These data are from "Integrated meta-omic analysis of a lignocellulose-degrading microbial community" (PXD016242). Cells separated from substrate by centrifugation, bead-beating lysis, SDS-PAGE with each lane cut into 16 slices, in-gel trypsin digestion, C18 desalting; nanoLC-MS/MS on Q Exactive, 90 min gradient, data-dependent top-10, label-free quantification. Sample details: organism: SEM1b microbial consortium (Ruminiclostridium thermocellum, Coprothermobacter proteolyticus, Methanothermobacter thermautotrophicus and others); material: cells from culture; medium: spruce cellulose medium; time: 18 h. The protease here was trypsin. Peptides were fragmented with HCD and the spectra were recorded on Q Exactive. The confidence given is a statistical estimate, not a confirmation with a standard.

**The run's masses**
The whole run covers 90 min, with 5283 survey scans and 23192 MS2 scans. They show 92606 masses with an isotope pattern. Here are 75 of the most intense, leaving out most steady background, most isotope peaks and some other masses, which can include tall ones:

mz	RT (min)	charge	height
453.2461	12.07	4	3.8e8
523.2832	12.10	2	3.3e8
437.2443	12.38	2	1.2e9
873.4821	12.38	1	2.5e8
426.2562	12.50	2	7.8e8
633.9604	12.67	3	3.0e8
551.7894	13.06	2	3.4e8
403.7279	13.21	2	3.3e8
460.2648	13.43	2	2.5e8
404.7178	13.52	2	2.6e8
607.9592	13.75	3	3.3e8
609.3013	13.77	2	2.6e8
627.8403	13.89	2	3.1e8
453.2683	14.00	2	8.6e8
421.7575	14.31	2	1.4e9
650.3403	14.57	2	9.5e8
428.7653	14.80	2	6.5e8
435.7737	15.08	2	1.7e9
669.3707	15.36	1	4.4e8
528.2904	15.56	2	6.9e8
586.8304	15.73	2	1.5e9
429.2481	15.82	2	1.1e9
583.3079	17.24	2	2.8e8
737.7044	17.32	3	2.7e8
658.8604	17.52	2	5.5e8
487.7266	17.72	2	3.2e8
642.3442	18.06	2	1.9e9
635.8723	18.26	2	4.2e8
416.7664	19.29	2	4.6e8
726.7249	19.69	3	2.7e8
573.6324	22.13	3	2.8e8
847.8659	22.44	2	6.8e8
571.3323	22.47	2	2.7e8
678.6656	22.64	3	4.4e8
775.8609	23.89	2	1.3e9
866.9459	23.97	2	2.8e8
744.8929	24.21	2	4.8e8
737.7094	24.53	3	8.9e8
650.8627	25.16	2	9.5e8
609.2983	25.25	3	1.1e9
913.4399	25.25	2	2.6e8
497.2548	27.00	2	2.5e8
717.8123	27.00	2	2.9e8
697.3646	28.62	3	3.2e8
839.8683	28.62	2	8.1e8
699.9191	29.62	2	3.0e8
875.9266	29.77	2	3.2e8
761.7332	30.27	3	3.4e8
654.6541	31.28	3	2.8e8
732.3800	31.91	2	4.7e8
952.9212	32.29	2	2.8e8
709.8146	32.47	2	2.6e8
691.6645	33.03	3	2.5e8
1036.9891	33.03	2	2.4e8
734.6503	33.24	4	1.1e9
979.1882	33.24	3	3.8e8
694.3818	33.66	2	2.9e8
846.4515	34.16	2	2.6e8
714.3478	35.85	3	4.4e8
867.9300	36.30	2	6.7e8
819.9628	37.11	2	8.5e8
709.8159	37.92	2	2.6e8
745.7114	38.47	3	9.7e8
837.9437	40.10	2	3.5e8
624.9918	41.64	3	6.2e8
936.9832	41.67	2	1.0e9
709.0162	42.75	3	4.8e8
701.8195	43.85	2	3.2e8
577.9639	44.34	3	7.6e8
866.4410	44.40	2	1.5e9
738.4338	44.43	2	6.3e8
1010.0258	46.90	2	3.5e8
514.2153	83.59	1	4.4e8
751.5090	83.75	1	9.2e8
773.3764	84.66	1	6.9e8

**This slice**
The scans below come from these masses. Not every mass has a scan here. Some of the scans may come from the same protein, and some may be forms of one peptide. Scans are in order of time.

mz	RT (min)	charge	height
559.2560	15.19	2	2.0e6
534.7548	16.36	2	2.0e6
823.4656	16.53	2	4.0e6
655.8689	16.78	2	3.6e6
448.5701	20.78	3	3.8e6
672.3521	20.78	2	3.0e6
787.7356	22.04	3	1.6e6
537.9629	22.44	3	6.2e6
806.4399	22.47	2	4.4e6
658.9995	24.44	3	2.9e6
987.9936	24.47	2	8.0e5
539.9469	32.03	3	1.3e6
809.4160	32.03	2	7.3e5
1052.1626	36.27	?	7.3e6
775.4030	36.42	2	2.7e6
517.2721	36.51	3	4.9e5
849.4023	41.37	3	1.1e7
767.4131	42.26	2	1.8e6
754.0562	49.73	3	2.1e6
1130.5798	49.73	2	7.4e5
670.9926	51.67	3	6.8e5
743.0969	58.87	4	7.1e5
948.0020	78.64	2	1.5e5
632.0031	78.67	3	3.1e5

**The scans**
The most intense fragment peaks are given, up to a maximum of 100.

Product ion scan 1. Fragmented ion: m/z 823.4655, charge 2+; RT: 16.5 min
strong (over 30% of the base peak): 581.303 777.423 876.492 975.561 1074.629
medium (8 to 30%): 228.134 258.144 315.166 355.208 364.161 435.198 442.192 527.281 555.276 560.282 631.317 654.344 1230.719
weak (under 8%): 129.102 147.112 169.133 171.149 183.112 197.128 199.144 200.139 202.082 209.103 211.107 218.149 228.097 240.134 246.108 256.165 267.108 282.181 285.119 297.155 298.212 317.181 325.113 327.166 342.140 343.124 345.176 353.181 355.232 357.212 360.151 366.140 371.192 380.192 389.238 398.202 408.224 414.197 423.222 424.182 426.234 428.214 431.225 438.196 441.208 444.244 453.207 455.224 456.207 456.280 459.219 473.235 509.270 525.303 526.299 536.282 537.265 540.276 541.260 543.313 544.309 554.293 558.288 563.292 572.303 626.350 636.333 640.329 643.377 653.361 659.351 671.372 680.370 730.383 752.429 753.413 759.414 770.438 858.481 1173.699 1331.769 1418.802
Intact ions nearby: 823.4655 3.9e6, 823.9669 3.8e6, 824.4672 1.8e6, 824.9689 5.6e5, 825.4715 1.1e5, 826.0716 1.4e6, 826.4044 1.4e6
What each peak is: nothing assigned
Best match: no peptide assigned

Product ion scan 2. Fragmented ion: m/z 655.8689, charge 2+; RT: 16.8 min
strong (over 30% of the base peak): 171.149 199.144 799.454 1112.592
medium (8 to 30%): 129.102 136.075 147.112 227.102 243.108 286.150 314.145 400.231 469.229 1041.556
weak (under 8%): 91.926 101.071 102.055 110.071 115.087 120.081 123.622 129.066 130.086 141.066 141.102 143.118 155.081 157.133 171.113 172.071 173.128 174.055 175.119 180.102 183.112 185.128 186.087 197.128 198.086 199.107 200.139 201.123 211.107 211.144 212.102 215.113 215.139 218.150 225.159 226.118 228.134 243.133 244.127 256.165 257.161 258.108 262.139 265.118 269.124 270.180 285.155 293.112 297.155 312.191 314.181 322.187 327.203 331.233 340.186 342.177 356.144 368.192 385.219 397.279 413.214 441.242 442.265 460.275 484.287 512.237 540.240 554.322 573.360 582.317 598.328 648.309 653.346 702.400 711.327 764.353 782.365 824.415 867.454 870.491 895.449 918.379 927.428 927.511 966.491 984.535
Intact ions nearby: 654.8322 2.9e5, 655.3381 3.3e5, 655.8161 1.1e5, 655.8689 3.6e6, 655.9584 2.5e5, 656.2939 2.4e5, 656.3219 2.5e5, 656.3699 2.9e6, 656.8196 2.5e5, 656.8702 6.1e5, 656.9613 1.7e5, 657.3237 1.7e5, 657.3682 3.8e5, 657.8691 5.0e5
What each peak is:
a2	171.149
b2	199.144
y7	799.454
y12	1112.592
y11	1041.556
internal PEIE	469.229
y1-18	129.102
y7^2	400.231
internal AGGG	243.108
internal PE	227.102
y1	147.112
y4	460.275
internal PEI	340.186
y10	984.535
y3	331.233
y5	573.360
y2	218.150
internal VA-28	143.118
b3	270.180
y9	927.511
internal VA	171.113
y8	870.491
internal VAG	228.134
y1-17	130.086
internal AGG	186.087
internal AG	129.066
internal GGG	172.071
internal VAGG	285.155
internal PE-28	199.107
internal AG-28	101.071
internal EI	243.133
internal PEIEIA	653.346
immonium E	102.055
y2-18	200.139
internal IA-28	157.133
internal IA	185.128
internal EI-28	215.139
y2-17	201.123
b4	327.203
y4-18	442.265
y6	702.400
internal GAP	226.118
b6	441.242
Best match: VVAGGGAPEIEIAK (0.99)
Source protein: Thermosome subunit beta (thsB, O26885, Methanothermobacter thermautotrophicus)

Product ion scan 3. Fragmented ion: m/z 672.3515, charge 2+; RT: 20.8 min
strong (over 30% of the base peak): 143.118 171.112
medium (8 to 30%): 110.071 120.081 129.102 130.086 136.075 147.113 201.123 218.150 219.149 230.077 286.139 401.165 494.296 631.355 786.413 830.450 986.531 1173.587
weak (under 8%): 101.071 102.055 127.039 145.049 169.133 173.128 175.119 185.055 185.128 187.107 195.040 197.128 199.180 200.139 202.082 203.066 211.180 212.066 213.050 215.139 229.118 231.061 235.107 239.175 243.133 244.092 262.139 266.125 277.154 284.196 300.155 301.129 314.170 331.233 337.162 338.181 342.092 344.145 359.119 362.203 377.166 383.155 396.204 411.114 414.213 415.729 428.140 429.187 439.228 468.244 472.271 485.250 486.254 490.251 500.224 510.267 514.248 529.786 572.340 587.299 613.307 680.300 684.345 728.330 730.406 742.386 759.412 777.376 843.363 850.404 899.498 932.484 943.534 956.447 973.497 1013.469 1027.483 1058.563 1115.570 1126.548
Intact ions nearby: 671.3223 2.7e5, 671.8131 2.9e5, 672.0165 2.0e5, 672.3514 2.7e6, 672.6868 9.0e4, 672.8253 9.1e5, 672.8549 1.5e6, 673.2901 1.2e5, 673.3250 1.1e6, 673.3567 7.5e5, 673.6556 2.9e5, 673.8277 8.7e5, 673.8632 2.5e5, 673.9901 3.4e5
What each peak is:
a2	143.118
b2	171.112
y1	147.113
y1-18	129.102
y2	218.150
y7	830.450
b4	401.165
immonium Y	136.075
y1-17	130.086
immonium H	110.071
y10	1173.587
y5	631.355
b3	286.139
y4	494.296
y2-17	201.123
internal IDD	344.145
y3	331.233
y6	759.412
internal ID	229.118
y8	943.534
y10^2	587.299
immonium Q	101.071
y2-18	200.139
y9	1058.563
internal AQHY	500.224
internal AQH	337.162
a5	486.254
internal HY	301.129
internal DD	231.061
b9	1013.469
y6-17	742.386
b8	850.404
y8^2	472.271
internal HYLA	485.250
y9^2	529.786
internal HYL	414.213
b10	1126.548
internal QHY	429.187
internal DLA	300.155
internal YL	277.154
y7^2	415.729
b4-18	383.155
internal DD-28	203.066
b5	514.248
internal LA	185.128
internal QH	266.125
Best match: GIDDLAQHYLAK (0.99)
Source protein: Thermosome subunit beta (thsB, O26885, Methanothermobacter thermautotrophicus)
Likely interfering peptide: AVIEAMGTPLTNK (2+), giving b3 284.196, y3 362.203, y5 572.340, y7 730.406, y9 932.484

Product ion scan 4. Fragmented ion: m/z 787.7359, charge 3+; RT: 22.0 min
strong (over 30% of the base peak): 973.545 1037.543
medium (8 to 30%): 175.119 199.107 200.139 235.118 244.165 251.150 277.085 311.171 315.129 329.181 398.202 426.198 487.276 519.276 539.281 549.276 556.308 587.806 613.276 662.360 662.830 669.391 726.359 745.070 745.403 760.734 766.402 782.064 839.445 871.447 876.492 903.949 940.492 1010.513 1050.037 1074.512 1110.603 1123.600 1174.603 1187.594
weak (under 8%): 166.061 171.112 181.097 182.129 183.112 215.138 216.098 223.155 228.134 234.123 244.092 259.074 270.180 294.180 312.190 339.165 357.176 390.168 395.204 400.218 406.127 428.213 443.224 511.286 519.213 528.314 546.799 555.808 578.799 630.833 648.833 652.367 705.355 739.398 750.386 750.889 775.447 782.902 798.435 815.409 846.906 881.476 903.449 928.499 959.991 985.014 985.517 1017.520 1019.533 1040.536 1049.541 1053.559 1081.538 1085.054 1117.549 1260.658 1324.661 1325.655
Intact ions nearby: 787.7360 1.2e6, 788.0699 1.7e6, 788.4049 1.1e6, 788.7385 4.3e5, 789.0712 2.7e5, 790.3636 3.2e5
What each peak is:
y9-64	973.545
y9	1037.543
precursor-64^3	766.402
b9	1074.512
y10-64	1110.603
b10	1187.594
b3	329.181
b4-17	426.198
y10	1174.603
b2	200.139
y9^2	519.276
internal HP	235.118
y10^2	587.806
y1	175.119
y6-64	662.360
b10-64	1123.600
b5	556.308
b11^2	662.830
y5	613.276
y6	726.359
y7	839.445
b3-18	311.171
y15-64^2	871.447
b6	669.391
internal PT	199.107
b9-64	1010.513
internal IH	251.150
y8-64	876.492
y8	940.492
y18-64^2+i	1050.037
y15^2+i	903.949
y5-64	549.276
b5-17	539.281
internal AEN	315.129
internal EM(ox)	277.085
y9-64^2	487.276
precursor-17^3	782.064
y7-64	775.447
internal PT-28	171.112
y10-18^2	578.799
internal NL	228.134
internal EN	244.092
b7	798.435
internal PT-18	181.097
y15^2	903.449
b11-64	1260.658
internal ENL	357.176
b2-17	183.112
y14^2	846.906
internal LEM(ox)E	519.213
y3	395.204
internal PTI-18	294.180
b11+i	1325.655
a5	528.314
internal IH-28	223.155
internal PTI	312.190
b11	1324.661
internal LEM(ox)	390.168
internal AENL	428.213
y16^2	959.991
b8-64	881.476
b2-18	182.129
y18^2	1081.538
y10-64^2	555.808
b4	443.224
y18-64^2	1049.541
y9-18	1019.533
internal ENL-18	339.165
b6-17	652.367
internal EN-28	216.098
internal TI	215.138
internal EM(ox)-18	259.074
internal EM(ox)E	406.127
Best match: KAENLLEM(ox)EIHPTIIAM(ox)GYR (0.99)
Source protein: Thermosome subunit beta (thsB, O26885, Methanothermobacter thermautotrophicus)

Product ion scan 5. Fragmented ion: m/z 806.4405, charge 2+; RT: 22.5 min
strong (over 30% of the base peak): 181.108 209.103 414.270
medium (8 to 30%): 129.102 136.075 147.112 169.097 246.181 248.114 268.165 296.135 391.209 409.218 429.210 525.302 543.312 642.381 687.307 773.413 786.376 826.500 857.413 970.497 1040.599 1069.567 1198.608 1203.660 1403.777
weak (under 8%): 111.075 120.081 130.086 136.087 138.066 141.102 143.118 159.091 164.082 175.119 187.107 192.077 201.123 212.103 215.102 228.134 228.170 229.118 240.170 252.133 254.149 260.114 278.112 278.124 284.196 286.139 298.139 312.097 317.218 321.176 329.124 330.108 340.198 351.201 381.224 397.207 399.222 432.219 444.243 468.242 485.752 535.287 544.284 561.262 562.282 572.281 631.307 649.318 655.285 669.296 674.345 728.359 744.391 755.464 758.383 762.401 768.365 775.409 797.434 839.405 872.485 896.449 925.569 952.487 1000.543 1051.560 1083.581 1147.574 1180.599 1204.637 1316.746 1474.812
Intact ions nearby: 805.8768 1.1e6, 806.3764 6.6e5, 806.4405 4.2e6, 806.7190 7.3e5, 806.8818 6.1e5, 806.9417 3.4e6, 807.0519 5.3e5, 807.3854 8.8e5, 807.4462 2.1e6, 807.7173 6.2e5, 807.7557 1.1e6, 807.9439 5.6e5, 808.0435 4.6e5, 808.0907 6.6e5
What each peak is:
b2	209.103
y4	414.270
a2	181.108
internal PA	169.097
b8	857.413
y13	1403.777
y2	246.181
b9	970.497
b3	296.135
y1	147.112
y1-18	129.102
internal PAV	268.165
b11	1198.608
y5	543.312
b7	786.376
b6	687.307
b10	1069.567
y5-18	525.302
b4	409.218
immonium Y	136.075
y11	1203.660
y8	826.500
b4-18	391.209
y6	642.381
y10	1040.599
b8^2	429.210
precursor-18^2	797.434
y1-17	130.086
b8-18	839.405
b5	572.281
y9	925.569
y14	1474.812
b3-18	278.124
y7	755.464
b9^2	485.752
b10^2	535.287
a5	544.284
b7-18	768.365
y3	317.218
internal PA-28	141.102
y12	1316.746
b6-18	669.296
internal DVA	286.139
a4	381.224
internal DV	215.102
internal DVAL	399.222
internal EPA	298.139
b11-18	1180.599
b9-18	952.487
y2-18	228.170
internal SL	201.123
internal VE	229.118
internal VAL	284.196
a7	758.383
internal VEPA	397.207
internal DV-28	187.107
b10-18	1051.560
Best match: HASLYDVALVEPAVK (0.99)
Source protein: FAD-dependent pyridine nucleotide-disulfide oxidoreductase (TEPIRE1_1469, F4LUX7, Tepidanaerobacter acetatoxydans)

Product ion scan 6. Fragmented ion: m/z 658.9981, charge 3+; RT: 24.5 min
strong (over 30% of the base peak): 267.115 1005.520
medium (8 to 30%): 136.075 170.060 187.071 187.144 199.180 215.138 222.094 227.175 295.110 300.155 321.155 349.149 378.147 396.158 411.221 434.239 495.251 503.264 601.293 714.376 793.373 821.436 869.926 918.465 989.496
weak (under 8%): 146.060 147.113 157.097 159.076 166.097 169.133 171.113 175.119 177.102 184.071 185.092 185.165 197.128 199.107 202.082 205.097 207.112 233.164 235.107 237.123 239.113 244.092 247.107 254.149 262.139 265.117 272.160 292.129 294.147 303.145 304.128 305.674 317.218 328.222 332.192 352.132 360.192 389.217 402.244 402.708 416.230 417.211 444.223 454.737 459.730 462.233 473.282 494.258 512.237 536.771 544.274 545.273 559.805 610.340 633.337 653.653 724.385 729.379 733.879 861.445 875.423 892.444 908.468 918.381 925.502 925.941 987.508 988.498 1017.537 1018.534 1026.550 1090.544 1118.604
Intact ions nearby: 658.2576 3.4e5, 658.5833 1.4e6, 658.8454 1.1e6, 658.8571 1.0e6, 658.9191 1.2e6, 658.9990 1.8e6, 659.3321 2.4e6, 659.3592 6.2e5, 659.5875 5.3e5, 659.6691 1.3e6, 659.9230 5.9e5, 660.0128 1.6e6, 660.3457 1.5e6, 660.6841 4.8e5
What each peak is:
y10	1005.520
a2	267.115
y10^2	503.264
immonium Y	136.075
y8^2	411.221
b2	295.110
b3-18	378.147
internal TL-28	187.144
y8	821.436
b3	396.158
internal GSGF	349.149
internal TL	215.138
internal SGF	292.129
y5	473.282
internal YT-18	247.107
y9	908.468
y1	175.119
y4	402.244
internal TL-18	197.128
internal YT	265.117
y11^2	559.805
internal TLG	272.160
y10-17	988.498
y11	1118.604
internal PS	185.092
y10-18	987.508
y9^2	454.737
internal GF	205.097
internal GF-28	177.102
y6	610.340
y10-18^2	494.258
internal GSG-18	184.071
internal TLG-18	254.149
internal LG	171.113
y15^2	733.879
y6^2	305.674
y12^2	633.337
internal PS-28	157.097
internal GSG	202.082
y7	724.385
y8-17^2	402.708
internal YT-28	237.123
Best match: MYTLGSGFIPSPNHAGGLR (0.99)
Source protein: tryptophan synthase (trpB2, L7VLG7, Thermoclostridium stercorarium)

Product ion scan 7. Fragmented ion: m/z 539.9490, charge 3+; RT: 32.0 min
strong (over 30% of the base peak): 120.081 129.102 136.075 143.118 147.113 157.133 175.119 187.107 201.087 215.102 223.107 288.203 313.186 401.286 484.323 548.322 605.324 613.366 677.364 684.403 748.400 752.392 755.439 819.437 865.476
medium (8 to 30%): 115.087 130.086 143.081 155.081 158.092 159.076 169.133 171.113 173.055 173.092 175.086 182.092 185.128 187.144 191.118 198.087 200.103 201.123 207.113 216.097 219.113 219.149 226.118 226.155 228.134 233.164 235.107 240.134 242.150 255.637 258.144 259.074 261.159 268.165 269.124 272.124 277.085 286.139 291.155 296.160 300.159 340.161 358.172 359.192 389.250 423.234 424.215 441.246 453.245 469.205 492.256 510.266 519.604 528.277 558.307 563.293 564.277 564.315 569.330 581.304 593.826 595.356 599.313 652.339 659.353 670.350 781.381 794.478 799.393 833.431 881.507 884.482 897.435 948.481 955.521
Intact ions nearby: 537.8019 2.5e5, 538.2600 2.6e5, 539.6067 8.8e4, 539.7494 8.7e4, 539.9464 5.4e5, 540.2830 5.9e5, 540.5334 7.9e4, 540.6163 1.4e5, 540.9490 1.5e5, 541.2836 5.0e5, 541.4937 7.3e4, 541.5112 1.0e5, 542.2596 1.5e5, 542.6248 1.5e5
What each peak is:
y1	175.119
y6-64	684.403
y6	748.400
y5-64	613.366
y5	677.364
y7-64	755.439
y2	288.203
y4-64	484.323
y3	401.286
y4	548.322
y7	819.437
b3	313.186
y8-64	884.482
b6-18	581.304
b6	599.313
b7	670.350
b2	200.103
y9^2	510.266
b8	799.393
b8-18	781.381
b5	528.277
b7-18	652.339
b3-17	296.160
internal AAE	272.124
y8	948.481
internal QSAA	358.172
b4-17	424.215
y9-64	955.521
b2-18	182.092
y5-18	659.353
y1-17	158.092
b4-18	423.234
b4	441.246
Best match: QAIQSAAEAAEM(ox)ILR (0.99)
Source protein: Thermosome subunit beta (thsB, O26885, Methanothermobacter thermautotrophicus) (or a close relative)

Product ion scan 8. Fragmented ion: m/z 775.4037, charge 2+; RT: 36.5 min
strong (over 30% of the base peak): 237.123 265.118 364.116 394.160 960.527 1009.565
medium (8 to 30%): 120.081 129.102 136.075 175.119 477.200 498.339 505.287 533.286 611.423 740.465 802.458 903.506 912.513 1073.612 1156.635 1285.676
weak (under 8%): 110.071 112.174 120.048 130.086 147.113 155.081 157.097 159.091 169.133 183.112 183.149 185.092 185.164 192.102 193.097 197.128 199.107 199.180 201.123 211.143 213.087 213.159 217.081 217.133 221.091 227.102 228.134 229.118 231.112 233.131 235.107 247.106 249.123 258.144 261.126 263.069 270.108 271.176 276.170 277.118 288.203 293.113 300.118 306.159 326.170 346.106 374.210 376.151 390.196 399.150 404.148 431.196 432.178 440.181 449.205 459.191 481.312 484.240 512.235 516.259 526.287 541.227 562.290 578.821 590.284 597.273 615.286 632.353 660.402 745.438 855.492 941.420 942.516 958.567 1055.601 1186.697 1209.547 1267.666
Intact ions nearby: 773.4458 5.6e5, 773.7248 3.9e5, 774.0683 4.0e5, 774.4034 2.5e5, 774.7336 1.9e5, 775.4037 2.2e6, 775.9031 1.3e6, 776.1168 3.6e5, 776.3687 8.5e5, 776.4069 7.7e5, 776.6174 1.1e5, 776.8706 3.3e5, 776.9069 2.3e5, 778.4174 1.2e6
What each peak is:
y10	960.527
b3	364.116
y11	1073.612
y8	802.458
y1	175.119
b4	477.200
y5	533.286
y9	903.506
y6	632.353
internal DM(ox)L	376.151
y12	1186.697
y10-18	942.516
a4	449.205
b2	217.081
b3-64	300.118
b3-18	346.106
internal M(ox)LL	374.210
a5	562.290
y7	745.438
y2	306.159
y11-18	1055.601
b5-64	526.287
b4-18	459.191
internal GGI	228.134
y5-17	516.259
b5	590.284
Best match: TDM(ox)LLGTGLVGGIMR (0.99)
Source protein: FAD-dependent pyridine nucleotide-disulfide oxidoreductase (TEPIRE1_1469, F4LUX7, Tepidanaerobacter acetatoxydans)

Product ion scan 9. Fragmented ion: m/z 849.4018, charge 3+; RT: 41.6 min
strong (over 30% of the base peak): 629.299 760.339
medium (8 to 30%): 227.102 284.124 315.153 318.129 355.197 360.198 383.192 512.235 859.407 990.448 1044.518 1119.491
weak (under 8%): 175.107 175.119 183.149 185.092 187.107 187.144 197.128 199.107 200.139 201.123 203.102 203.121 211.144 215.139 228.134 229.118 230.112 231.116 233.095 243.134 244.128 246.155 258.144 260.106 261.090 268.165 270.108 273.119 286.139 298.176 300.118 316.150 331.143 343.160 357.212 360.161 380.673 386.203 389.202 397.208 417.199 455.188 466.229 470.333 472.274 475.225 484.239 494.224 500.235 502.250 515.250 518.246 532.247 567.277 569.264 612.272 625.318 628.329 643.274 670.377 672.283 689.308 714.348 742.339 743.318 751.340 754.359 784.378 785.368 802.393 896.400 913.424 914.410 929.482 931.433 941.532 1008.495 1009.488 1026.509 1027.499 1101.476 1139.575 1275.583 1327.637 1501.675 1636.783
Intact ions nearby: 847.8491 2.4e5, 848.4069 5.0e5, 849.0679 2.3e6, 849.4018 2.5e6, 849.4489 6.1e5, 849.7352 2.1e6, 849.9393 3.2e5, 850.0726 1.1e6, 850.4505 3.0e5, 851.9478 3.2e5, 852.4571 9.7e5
What each peak is: nothing assigned
Best match: not identified

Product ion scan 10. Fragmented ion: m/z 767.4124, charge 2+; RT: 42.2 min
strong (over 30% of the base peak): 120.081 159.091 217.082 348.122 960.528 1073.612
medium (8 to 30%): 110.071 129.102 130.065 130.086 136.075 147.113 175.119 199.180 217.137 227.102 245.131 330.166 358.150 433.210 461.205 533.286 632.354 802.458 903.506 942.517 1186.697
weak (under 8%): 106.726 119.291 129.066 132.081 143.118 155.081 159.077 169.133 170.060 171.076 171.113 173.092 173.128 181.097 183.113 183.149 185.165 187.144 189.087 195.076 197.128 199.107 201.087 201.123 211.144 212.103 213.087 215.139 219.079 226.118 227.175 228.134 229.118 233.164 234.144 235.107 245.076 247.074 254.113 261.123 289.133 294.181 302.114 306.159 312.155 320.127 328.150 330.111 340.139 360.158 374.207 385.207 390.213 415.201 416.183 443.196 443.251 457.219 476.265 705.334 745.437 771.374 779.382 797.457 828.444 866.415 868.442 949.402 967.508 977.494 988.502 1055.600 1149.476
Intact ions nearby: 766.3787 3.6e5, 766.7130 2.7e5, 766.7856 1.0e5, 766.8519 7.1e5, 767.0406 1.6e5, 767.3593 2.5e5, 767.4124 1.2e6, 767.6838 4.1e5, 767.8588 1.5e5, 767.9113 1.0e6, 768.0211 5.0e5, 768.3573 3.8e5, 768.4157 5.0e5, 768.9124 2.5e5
Relative to scan 8, this peptide measures about 15.98 Da lighter. Shared peaks include scan 8's y5, y6, y7, y8, y9, y10, y11 and y12.
What each peak is:
y10	960.528
b3	348.122
y11	1073.612
b2	217.082
y8	802.458
y5	533.286
y9	903.506
b4	461.205
y1	175.119
y6	632.354
internal ML-28	217.137
internal ML	245.131
a4	433.210
internal LL-28	199.180
y10-18	942.517
y12	1186.697
y11-18	1055.600
a2	189.087
y7	745.437
internal DML	360.158
b3-18	330.111
internal LL	227.175
a3	320.127
internal LG-28	143.118
internal DM	247.074
internal LG	171.113
y4	476.265
internal GGI	228.134
y2	306.159
y2-17	289.133
internal DM-28	219.079
y9-18^2	443.251
internal GT	159.077
b8-18	771.374
b4-18	443.196
Best match: TDMLLGTGLVGGIMR (0.99)
Source protein: FAD-dependent pyridine nucleotide-disulfide oxidoreductase (TEPIRE1_1469, F4LUX7, Tepidanaerobacter acetatoxydans)

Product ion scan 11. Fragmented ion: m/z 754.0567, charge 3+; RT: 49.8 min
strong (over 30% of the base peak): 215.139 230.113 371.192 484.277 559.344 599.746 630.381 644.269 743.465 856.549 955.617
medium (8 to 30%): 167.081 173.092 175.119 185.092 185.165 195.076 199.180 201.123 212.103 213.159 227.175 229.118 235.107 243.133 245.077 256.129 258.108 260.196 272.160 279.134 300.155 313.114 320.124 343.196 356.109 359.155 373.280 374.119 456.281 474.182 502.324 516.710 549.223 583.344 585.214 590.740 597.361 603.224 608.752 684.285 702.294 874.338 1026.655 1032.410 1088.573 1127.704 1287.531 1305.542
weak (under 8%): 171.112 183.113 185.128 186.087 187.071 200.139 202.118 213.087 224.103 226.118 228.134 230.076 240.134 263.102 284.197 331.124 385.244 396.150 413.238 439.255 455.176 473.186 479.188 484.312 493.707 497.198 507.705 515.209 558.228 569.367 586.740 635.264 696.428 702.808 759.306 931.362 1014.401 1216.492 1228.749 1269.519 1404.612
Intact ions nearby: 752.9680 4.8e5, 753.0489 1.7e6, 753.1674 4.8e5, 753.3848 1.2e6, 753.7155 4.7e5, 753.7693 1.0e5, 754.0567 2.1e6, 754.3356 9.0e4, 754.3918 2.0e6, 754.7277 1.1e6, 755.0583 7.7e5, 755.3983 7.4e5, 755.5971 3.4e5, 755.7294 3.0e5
What each peak is:
y7	743.465
y8	856.549
y6	630.381
y5	559.344
b2	230.113
y9	955.617
internal EL-28	215.139
internal IAGE	371.192
y2	260.196
y10	1026.655
internal GEL	300.155
b6	702.294
y3	373.280
internal QE	258.108
b5	603.224
b3	359.155
internal II-28	199.180
y11	1127.704
internal EV-28	201.123
internal VI-28	185.165
internal ED	245.077
b4	474.182
internal II	227.175
internal VI	213.159
internal EDE	374.119
y4	502.324
internal EV	229.118
b6-18	684.285
b8	874.338
internal EL	243.133
b2-18	212.103
internal TAV	272.160
b5-18	585.214
internal EDE-18	356.109
b10	1032.410
internal TA	173.092
b13	1305.542
b13-18	1287.531
b14	1404.612
internal GE	187.071
y12	1228.749
b10-18	1014.401
b2-17	213.087
b9	931.362
internal GDG	230.076
internal TAVI	385.244
b12-18	1216.492
internal IA	185.128
internal GELL	413.238
internal AVI	284.197
internal AV	171.112
a2	202.118
internal EDEV	473.186
internal GDGT	331.124
y4-18	484.312
Best match: TQEDEVGDGTTTAVIIAGELLK (0.99)
Source protein: Thermosome subunit beta (thsB, O26885, Methanothermobacter thermautotrophicus) (or a close relative)

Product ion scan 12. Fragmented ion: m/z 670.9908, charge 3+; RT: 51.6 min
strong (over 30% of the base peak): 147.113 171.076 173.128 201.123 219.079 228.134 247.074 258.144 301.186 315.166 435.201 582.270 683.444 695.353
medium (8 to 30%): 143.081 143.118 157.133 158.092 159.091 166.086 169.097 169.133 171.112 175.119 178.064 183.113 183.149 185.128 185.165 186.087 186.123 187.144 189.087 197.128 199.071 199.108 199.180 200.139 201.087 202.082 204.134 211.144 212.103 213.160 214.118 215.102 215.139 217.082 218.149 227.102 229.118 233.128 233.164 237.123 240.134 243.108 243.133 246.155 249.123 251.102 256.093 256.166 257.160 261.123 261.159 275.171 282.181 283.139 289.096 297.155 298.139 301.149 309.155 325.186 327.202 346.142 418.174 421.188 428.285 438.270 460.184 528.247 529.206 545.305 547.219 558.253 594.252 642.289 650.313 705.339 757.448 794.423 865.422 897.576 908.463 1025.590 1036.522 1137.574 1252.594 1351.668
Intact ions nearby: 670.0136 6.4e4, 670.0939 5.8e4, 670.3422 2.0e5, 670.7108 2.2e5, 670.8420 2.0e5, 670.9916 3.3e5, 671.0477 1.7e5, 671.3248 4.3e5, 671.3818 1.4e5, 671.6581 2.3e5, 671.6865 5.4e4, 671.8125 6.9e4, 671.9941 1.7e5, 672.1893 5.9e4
What each peak is:
a2	219.079
b2	247.074
y5	695.353
y4	582.270
y3	435.201
y2-17	258.144
internal NSI	315.166
y1	147.113
b3	346.142
y7	908.463
y6	794.423
y2	275.171
b6-18	642.289
internal NSI-18	297.155
internal VNS-18	283.139
b5	547.219
b5-18	529.206
y2-18	257.160
y9	1036.522
internal LFC(cam)	421.188
y11	1252.594
internal VNS	301.149
y3-17	418.174
y12	1351.668
b4	460.184
internal GAN	243.108
internal NVL	327.202
y10	1137.574
Best match: DMVNSIVDTGANVLFC(cam)QK (0.99)
Source protein: Thermosome subunit beta (thsB, O26885, Methanothermobacter thermautotrophicus)

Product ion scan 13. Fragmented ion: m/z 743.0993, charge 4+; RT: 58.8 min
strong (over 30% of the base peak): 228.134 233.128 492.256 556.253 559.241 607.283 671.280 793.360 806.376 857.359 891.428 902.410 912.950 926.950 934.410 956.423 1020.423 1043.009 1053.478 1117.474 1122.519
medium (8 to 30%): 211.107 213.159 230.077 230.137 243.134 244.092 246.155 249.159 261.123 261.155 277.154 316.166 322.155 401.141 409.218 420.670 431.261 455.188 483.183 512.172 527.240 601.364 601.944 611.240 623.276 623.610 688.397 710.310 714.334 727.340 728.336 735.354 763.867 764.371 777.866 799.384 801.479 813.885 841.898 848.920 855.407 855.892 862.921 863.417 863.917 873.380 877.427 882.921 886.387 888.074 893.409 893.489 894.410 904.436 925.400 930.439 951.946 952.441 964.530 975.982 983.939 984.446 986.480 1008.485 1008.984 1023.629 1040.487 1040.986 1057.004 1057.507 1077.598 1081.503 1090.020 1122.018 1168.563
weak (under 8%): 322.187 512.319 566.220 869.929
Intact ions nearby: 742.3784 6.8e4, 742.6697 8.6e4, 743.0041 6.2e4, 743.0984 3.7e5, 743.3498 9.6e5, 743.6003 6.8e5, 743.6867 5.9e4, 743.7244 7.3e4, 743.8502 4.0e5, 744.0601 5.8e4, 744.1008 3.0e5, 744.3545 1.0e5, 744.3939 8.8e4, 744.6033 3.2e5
What each peak is: nothing assigned
Best match: no peptide assigned

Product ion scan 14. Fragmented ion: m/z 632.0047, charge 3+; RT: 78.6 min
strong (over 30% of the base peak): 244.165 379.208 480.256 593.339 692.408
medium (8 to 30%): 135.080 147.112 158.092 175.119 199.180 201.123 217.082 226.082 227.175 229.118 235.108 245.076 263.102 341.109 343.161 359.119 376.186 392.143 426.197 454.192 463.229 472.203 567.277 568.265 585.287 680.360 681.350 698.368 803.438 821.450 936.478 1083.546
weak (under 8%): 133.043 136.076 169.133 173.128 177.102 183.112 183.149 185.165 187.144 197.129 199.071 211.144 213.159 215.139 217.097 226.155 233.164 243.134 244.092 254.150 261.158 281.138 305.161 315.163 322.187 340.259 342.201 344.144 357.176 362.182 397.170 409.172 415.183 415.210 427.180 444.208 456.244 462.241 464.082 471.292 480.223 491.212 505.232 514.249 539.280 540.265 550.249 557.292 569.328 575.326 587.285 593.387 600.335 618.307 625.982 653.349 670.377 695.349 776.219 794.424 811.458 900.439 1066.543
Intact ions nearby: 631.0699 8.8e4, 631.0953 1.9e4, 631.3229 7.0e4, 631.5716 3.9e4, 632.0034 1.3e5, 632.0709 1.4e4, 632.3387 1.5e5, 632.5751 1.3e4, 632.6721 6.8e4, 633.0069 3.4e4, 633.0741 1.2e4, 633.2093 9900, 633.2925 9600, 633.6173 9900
What each peak is:
y5	593.339
y4	480.256
y3	379.208
y6	692.408
b4	472.203
y8	936.478
b3-18	341.109
internal FD	263.102
b3	359.119
y7	821.450
b4-18	454.192
y9	1083.546
b5	585.287
b6	698.368
internal II	227.175
y1	175.119
b5-18	567.277
internal DE	245.076
internal FDE	392.143
internal II-28	199.180
internal DI-28	201.123
internal NDI	343.161
internal FD-28	235.108
b6-17	681.350
y7-18	803.438
y1-17	158.092
internal DE-28	217.082
b6-18	680.360
b2-18	226.082
b5-17	568.265
internal DI	229.118
y4-17	463.229
internal IFD	376.186
a5	557.292
internal NDII	456.244
y2-17	305.161
internal DEV	344.144
internal IT	215.139
internal IF-28	233.164
internal FDEV	491.212
b2	244.092
b7	811.458
internal DII	342.201
internal IFDE	505.232
y3-17	362.182
a4	444.208
internal IIL	340.259
y2	322.187
a6	670.377
internal VI-28	185.165
y4-18	462.241
internal VI	213.159
b7-17	794.424
internal IT-28	187.144
y5-18	575.326
internal IT-18	197.129
internal IF	261.158
Best match: ENDIILIFDEVITGFR (0.50); else ENDILLIFDEVITGFR (0.50)
These differ only by I and L, which have the same mass.
Source protein: Glutamate-1-semialdehyde 2,1-aminomutase (hemL, O26330, Methanothermobacter thermautotrophicus)

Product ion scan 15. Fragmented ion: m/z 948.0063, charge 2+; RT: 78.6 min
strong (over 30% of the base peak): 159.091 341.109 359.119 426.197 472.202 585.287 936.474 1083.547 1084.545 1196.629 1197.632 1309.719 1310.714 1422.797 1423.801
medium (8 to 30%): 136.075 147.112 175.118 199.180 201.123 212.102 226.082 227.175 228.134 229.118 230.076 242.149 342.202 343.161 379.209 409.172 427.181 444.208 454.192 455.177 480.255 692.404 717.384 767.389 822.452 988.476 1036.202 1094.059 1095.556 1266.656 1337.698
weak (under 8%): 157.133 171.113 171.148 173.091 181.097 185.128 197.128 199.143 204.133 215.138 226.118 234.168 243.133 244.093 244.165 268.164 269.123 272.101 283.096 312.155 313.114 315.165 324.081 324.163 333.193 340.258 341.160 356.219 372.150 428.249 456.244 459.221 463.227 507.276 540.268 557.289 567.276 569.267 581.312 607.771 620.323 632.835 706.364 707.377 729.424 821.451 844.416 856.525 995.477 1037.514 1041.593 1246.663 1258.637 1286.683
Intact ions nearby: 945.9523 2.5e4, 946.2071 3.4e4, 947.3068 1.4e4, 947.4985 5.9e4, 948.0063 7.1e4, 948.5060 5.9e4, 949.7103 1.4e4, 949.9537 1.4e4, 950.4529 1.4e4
What each peak is:
b3	359.119
y9+i	1084.545
y9	1083.547
y11+i	1310.714
b3-18	341.109
y11	1309.719
y10+i	1197.632
y10	1196.629
y12+i	1423.801
b4	472.202
y12	1422.797
b5	585.287
y8	936.474
y1	175.118
y7+i	822.452
b2-18	226.082
internal NDI	343.161
a4	444.208
b4-18	454.192
y4	480.255
y6	692.404
internal DI	229.118
internal ND	230.076
internal DI-28	201.123
internal II	227.175
internal DII	342.202
y3	379.209
internal II-28	199.180
b4-17	455.177
internal IT	215.138
internal IT-18	197.128
y7	821.451
internal NDII	456.244
internal IIL	340.258
b2	244.093
a5	557.289
b5-18	567.276
y4-17	463.227
Best match: ENDIILIFDEVITGFR with an M+1 precursor (0.50); else ENDILLIFDEVITGFR with an M+1 precursor (0.50)
These differ only by I and L, which have the same mass.
Source protein: Glutamate-1-semialdehyde 2,1-aminomutase (hemL, O26330, Methanothermobacter thermautotrophicus)

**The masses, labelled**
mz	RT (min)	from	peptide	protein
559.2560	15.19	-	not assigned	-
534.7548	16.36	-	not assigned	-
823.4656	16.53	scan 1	not assigned	-
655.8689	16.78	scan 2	VVAGGGAPEIEIAK	thsB
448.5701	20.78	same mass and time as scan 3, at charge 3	GIDDLAQHYLAK	thsB
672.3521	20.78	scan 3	GIDDLAQHYLAK	thsB
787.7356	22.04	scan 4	KAENLLEM(ox)EIHPTIIAM(ox)GYR	thsB
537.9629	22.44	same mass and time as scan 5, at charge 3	HASLYDVALVEPAVK	FAD-dependent pyridine nucleotide-disulfide oxidoreductase (F4LUX7)
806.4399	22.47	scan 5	HASLYDVALVEPAVK	FAD-dependent pyridine nucleotide-disulfide oxidoreductase (F4LUX7)
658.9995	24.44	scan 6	MYTLGSGFIPSPNHAGGLR	trpB2
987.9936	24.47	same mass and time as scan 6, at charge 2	MYTLGSGFIPSPNHAGGLR	trpB2
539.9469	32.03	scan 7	QAIQSAAEAAEM(ox)ILR	thsB (or a close relative)
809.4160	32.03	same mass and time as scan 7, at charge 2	QAIQSAAEAAEM(ox)ILR	thsB (or a close relative)
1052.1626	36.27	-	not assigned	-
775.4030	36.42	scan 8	TDM(ox)LLGTGLVGGIMR	FAD-dependent pyridine nucleotide-disulfide oxidoreductase (F4LUX7)
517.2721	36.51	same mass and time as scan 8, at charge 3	TDM(ox)LLGTGLVGGIMR	FAD-dependent pyridine nucleotide-disulfide oxidoreductase (F4LUX7)
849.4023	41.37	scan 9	not assigned	-
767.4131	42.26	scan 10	TDMLLGTGLVGGIMR	FAD-dependent pyridine nucleotide-disulfide oxidoreductase (F4LUX7)
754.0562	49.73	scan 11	TQEDEVGDGTTTAVIIAGELLK	thsB (or a close relative)
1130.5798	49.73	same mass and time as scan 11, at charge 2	TQEDEVGDGTTTAVIIAGELLK	thsB (or a close relative)
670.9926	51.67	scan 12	DMVNSIVDTGANVLFC(cam)QK	thsB
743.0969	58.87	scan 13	not assigned	-
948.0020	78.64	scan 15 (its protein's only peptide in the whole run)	ENDIILIFDEVITGFR with an M+1 precursor (I or L uncertain)	hemL (rests on one peptide)
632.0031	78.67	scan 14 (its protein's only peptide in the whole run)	ENDIILIFDEVITGFR (I or L uncertain)	hemL (rests on one peptide)

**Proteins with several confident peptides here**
- Scans 2, 3, 4, 7, 11 and 12: 6 peptides of Thermosome subunit beta (thsB, O26885, Methanothermobacter thermautotrophicus). These scans cover residues 87-128, 271-300, 400-413 and 495-509 of its 538 residues. 2 of the peptides could also come from a close relative.
- Scans 5, 8 and 10: 2 peptides of FAD-dependent pyridine nucleotide-disulfide oxidoreductase (TEPIRE1_1469, F4LUX7, Tepidanaerobacter acetatoxydans). These scans cover residues 33-47 and 86-100 of its 427 residues.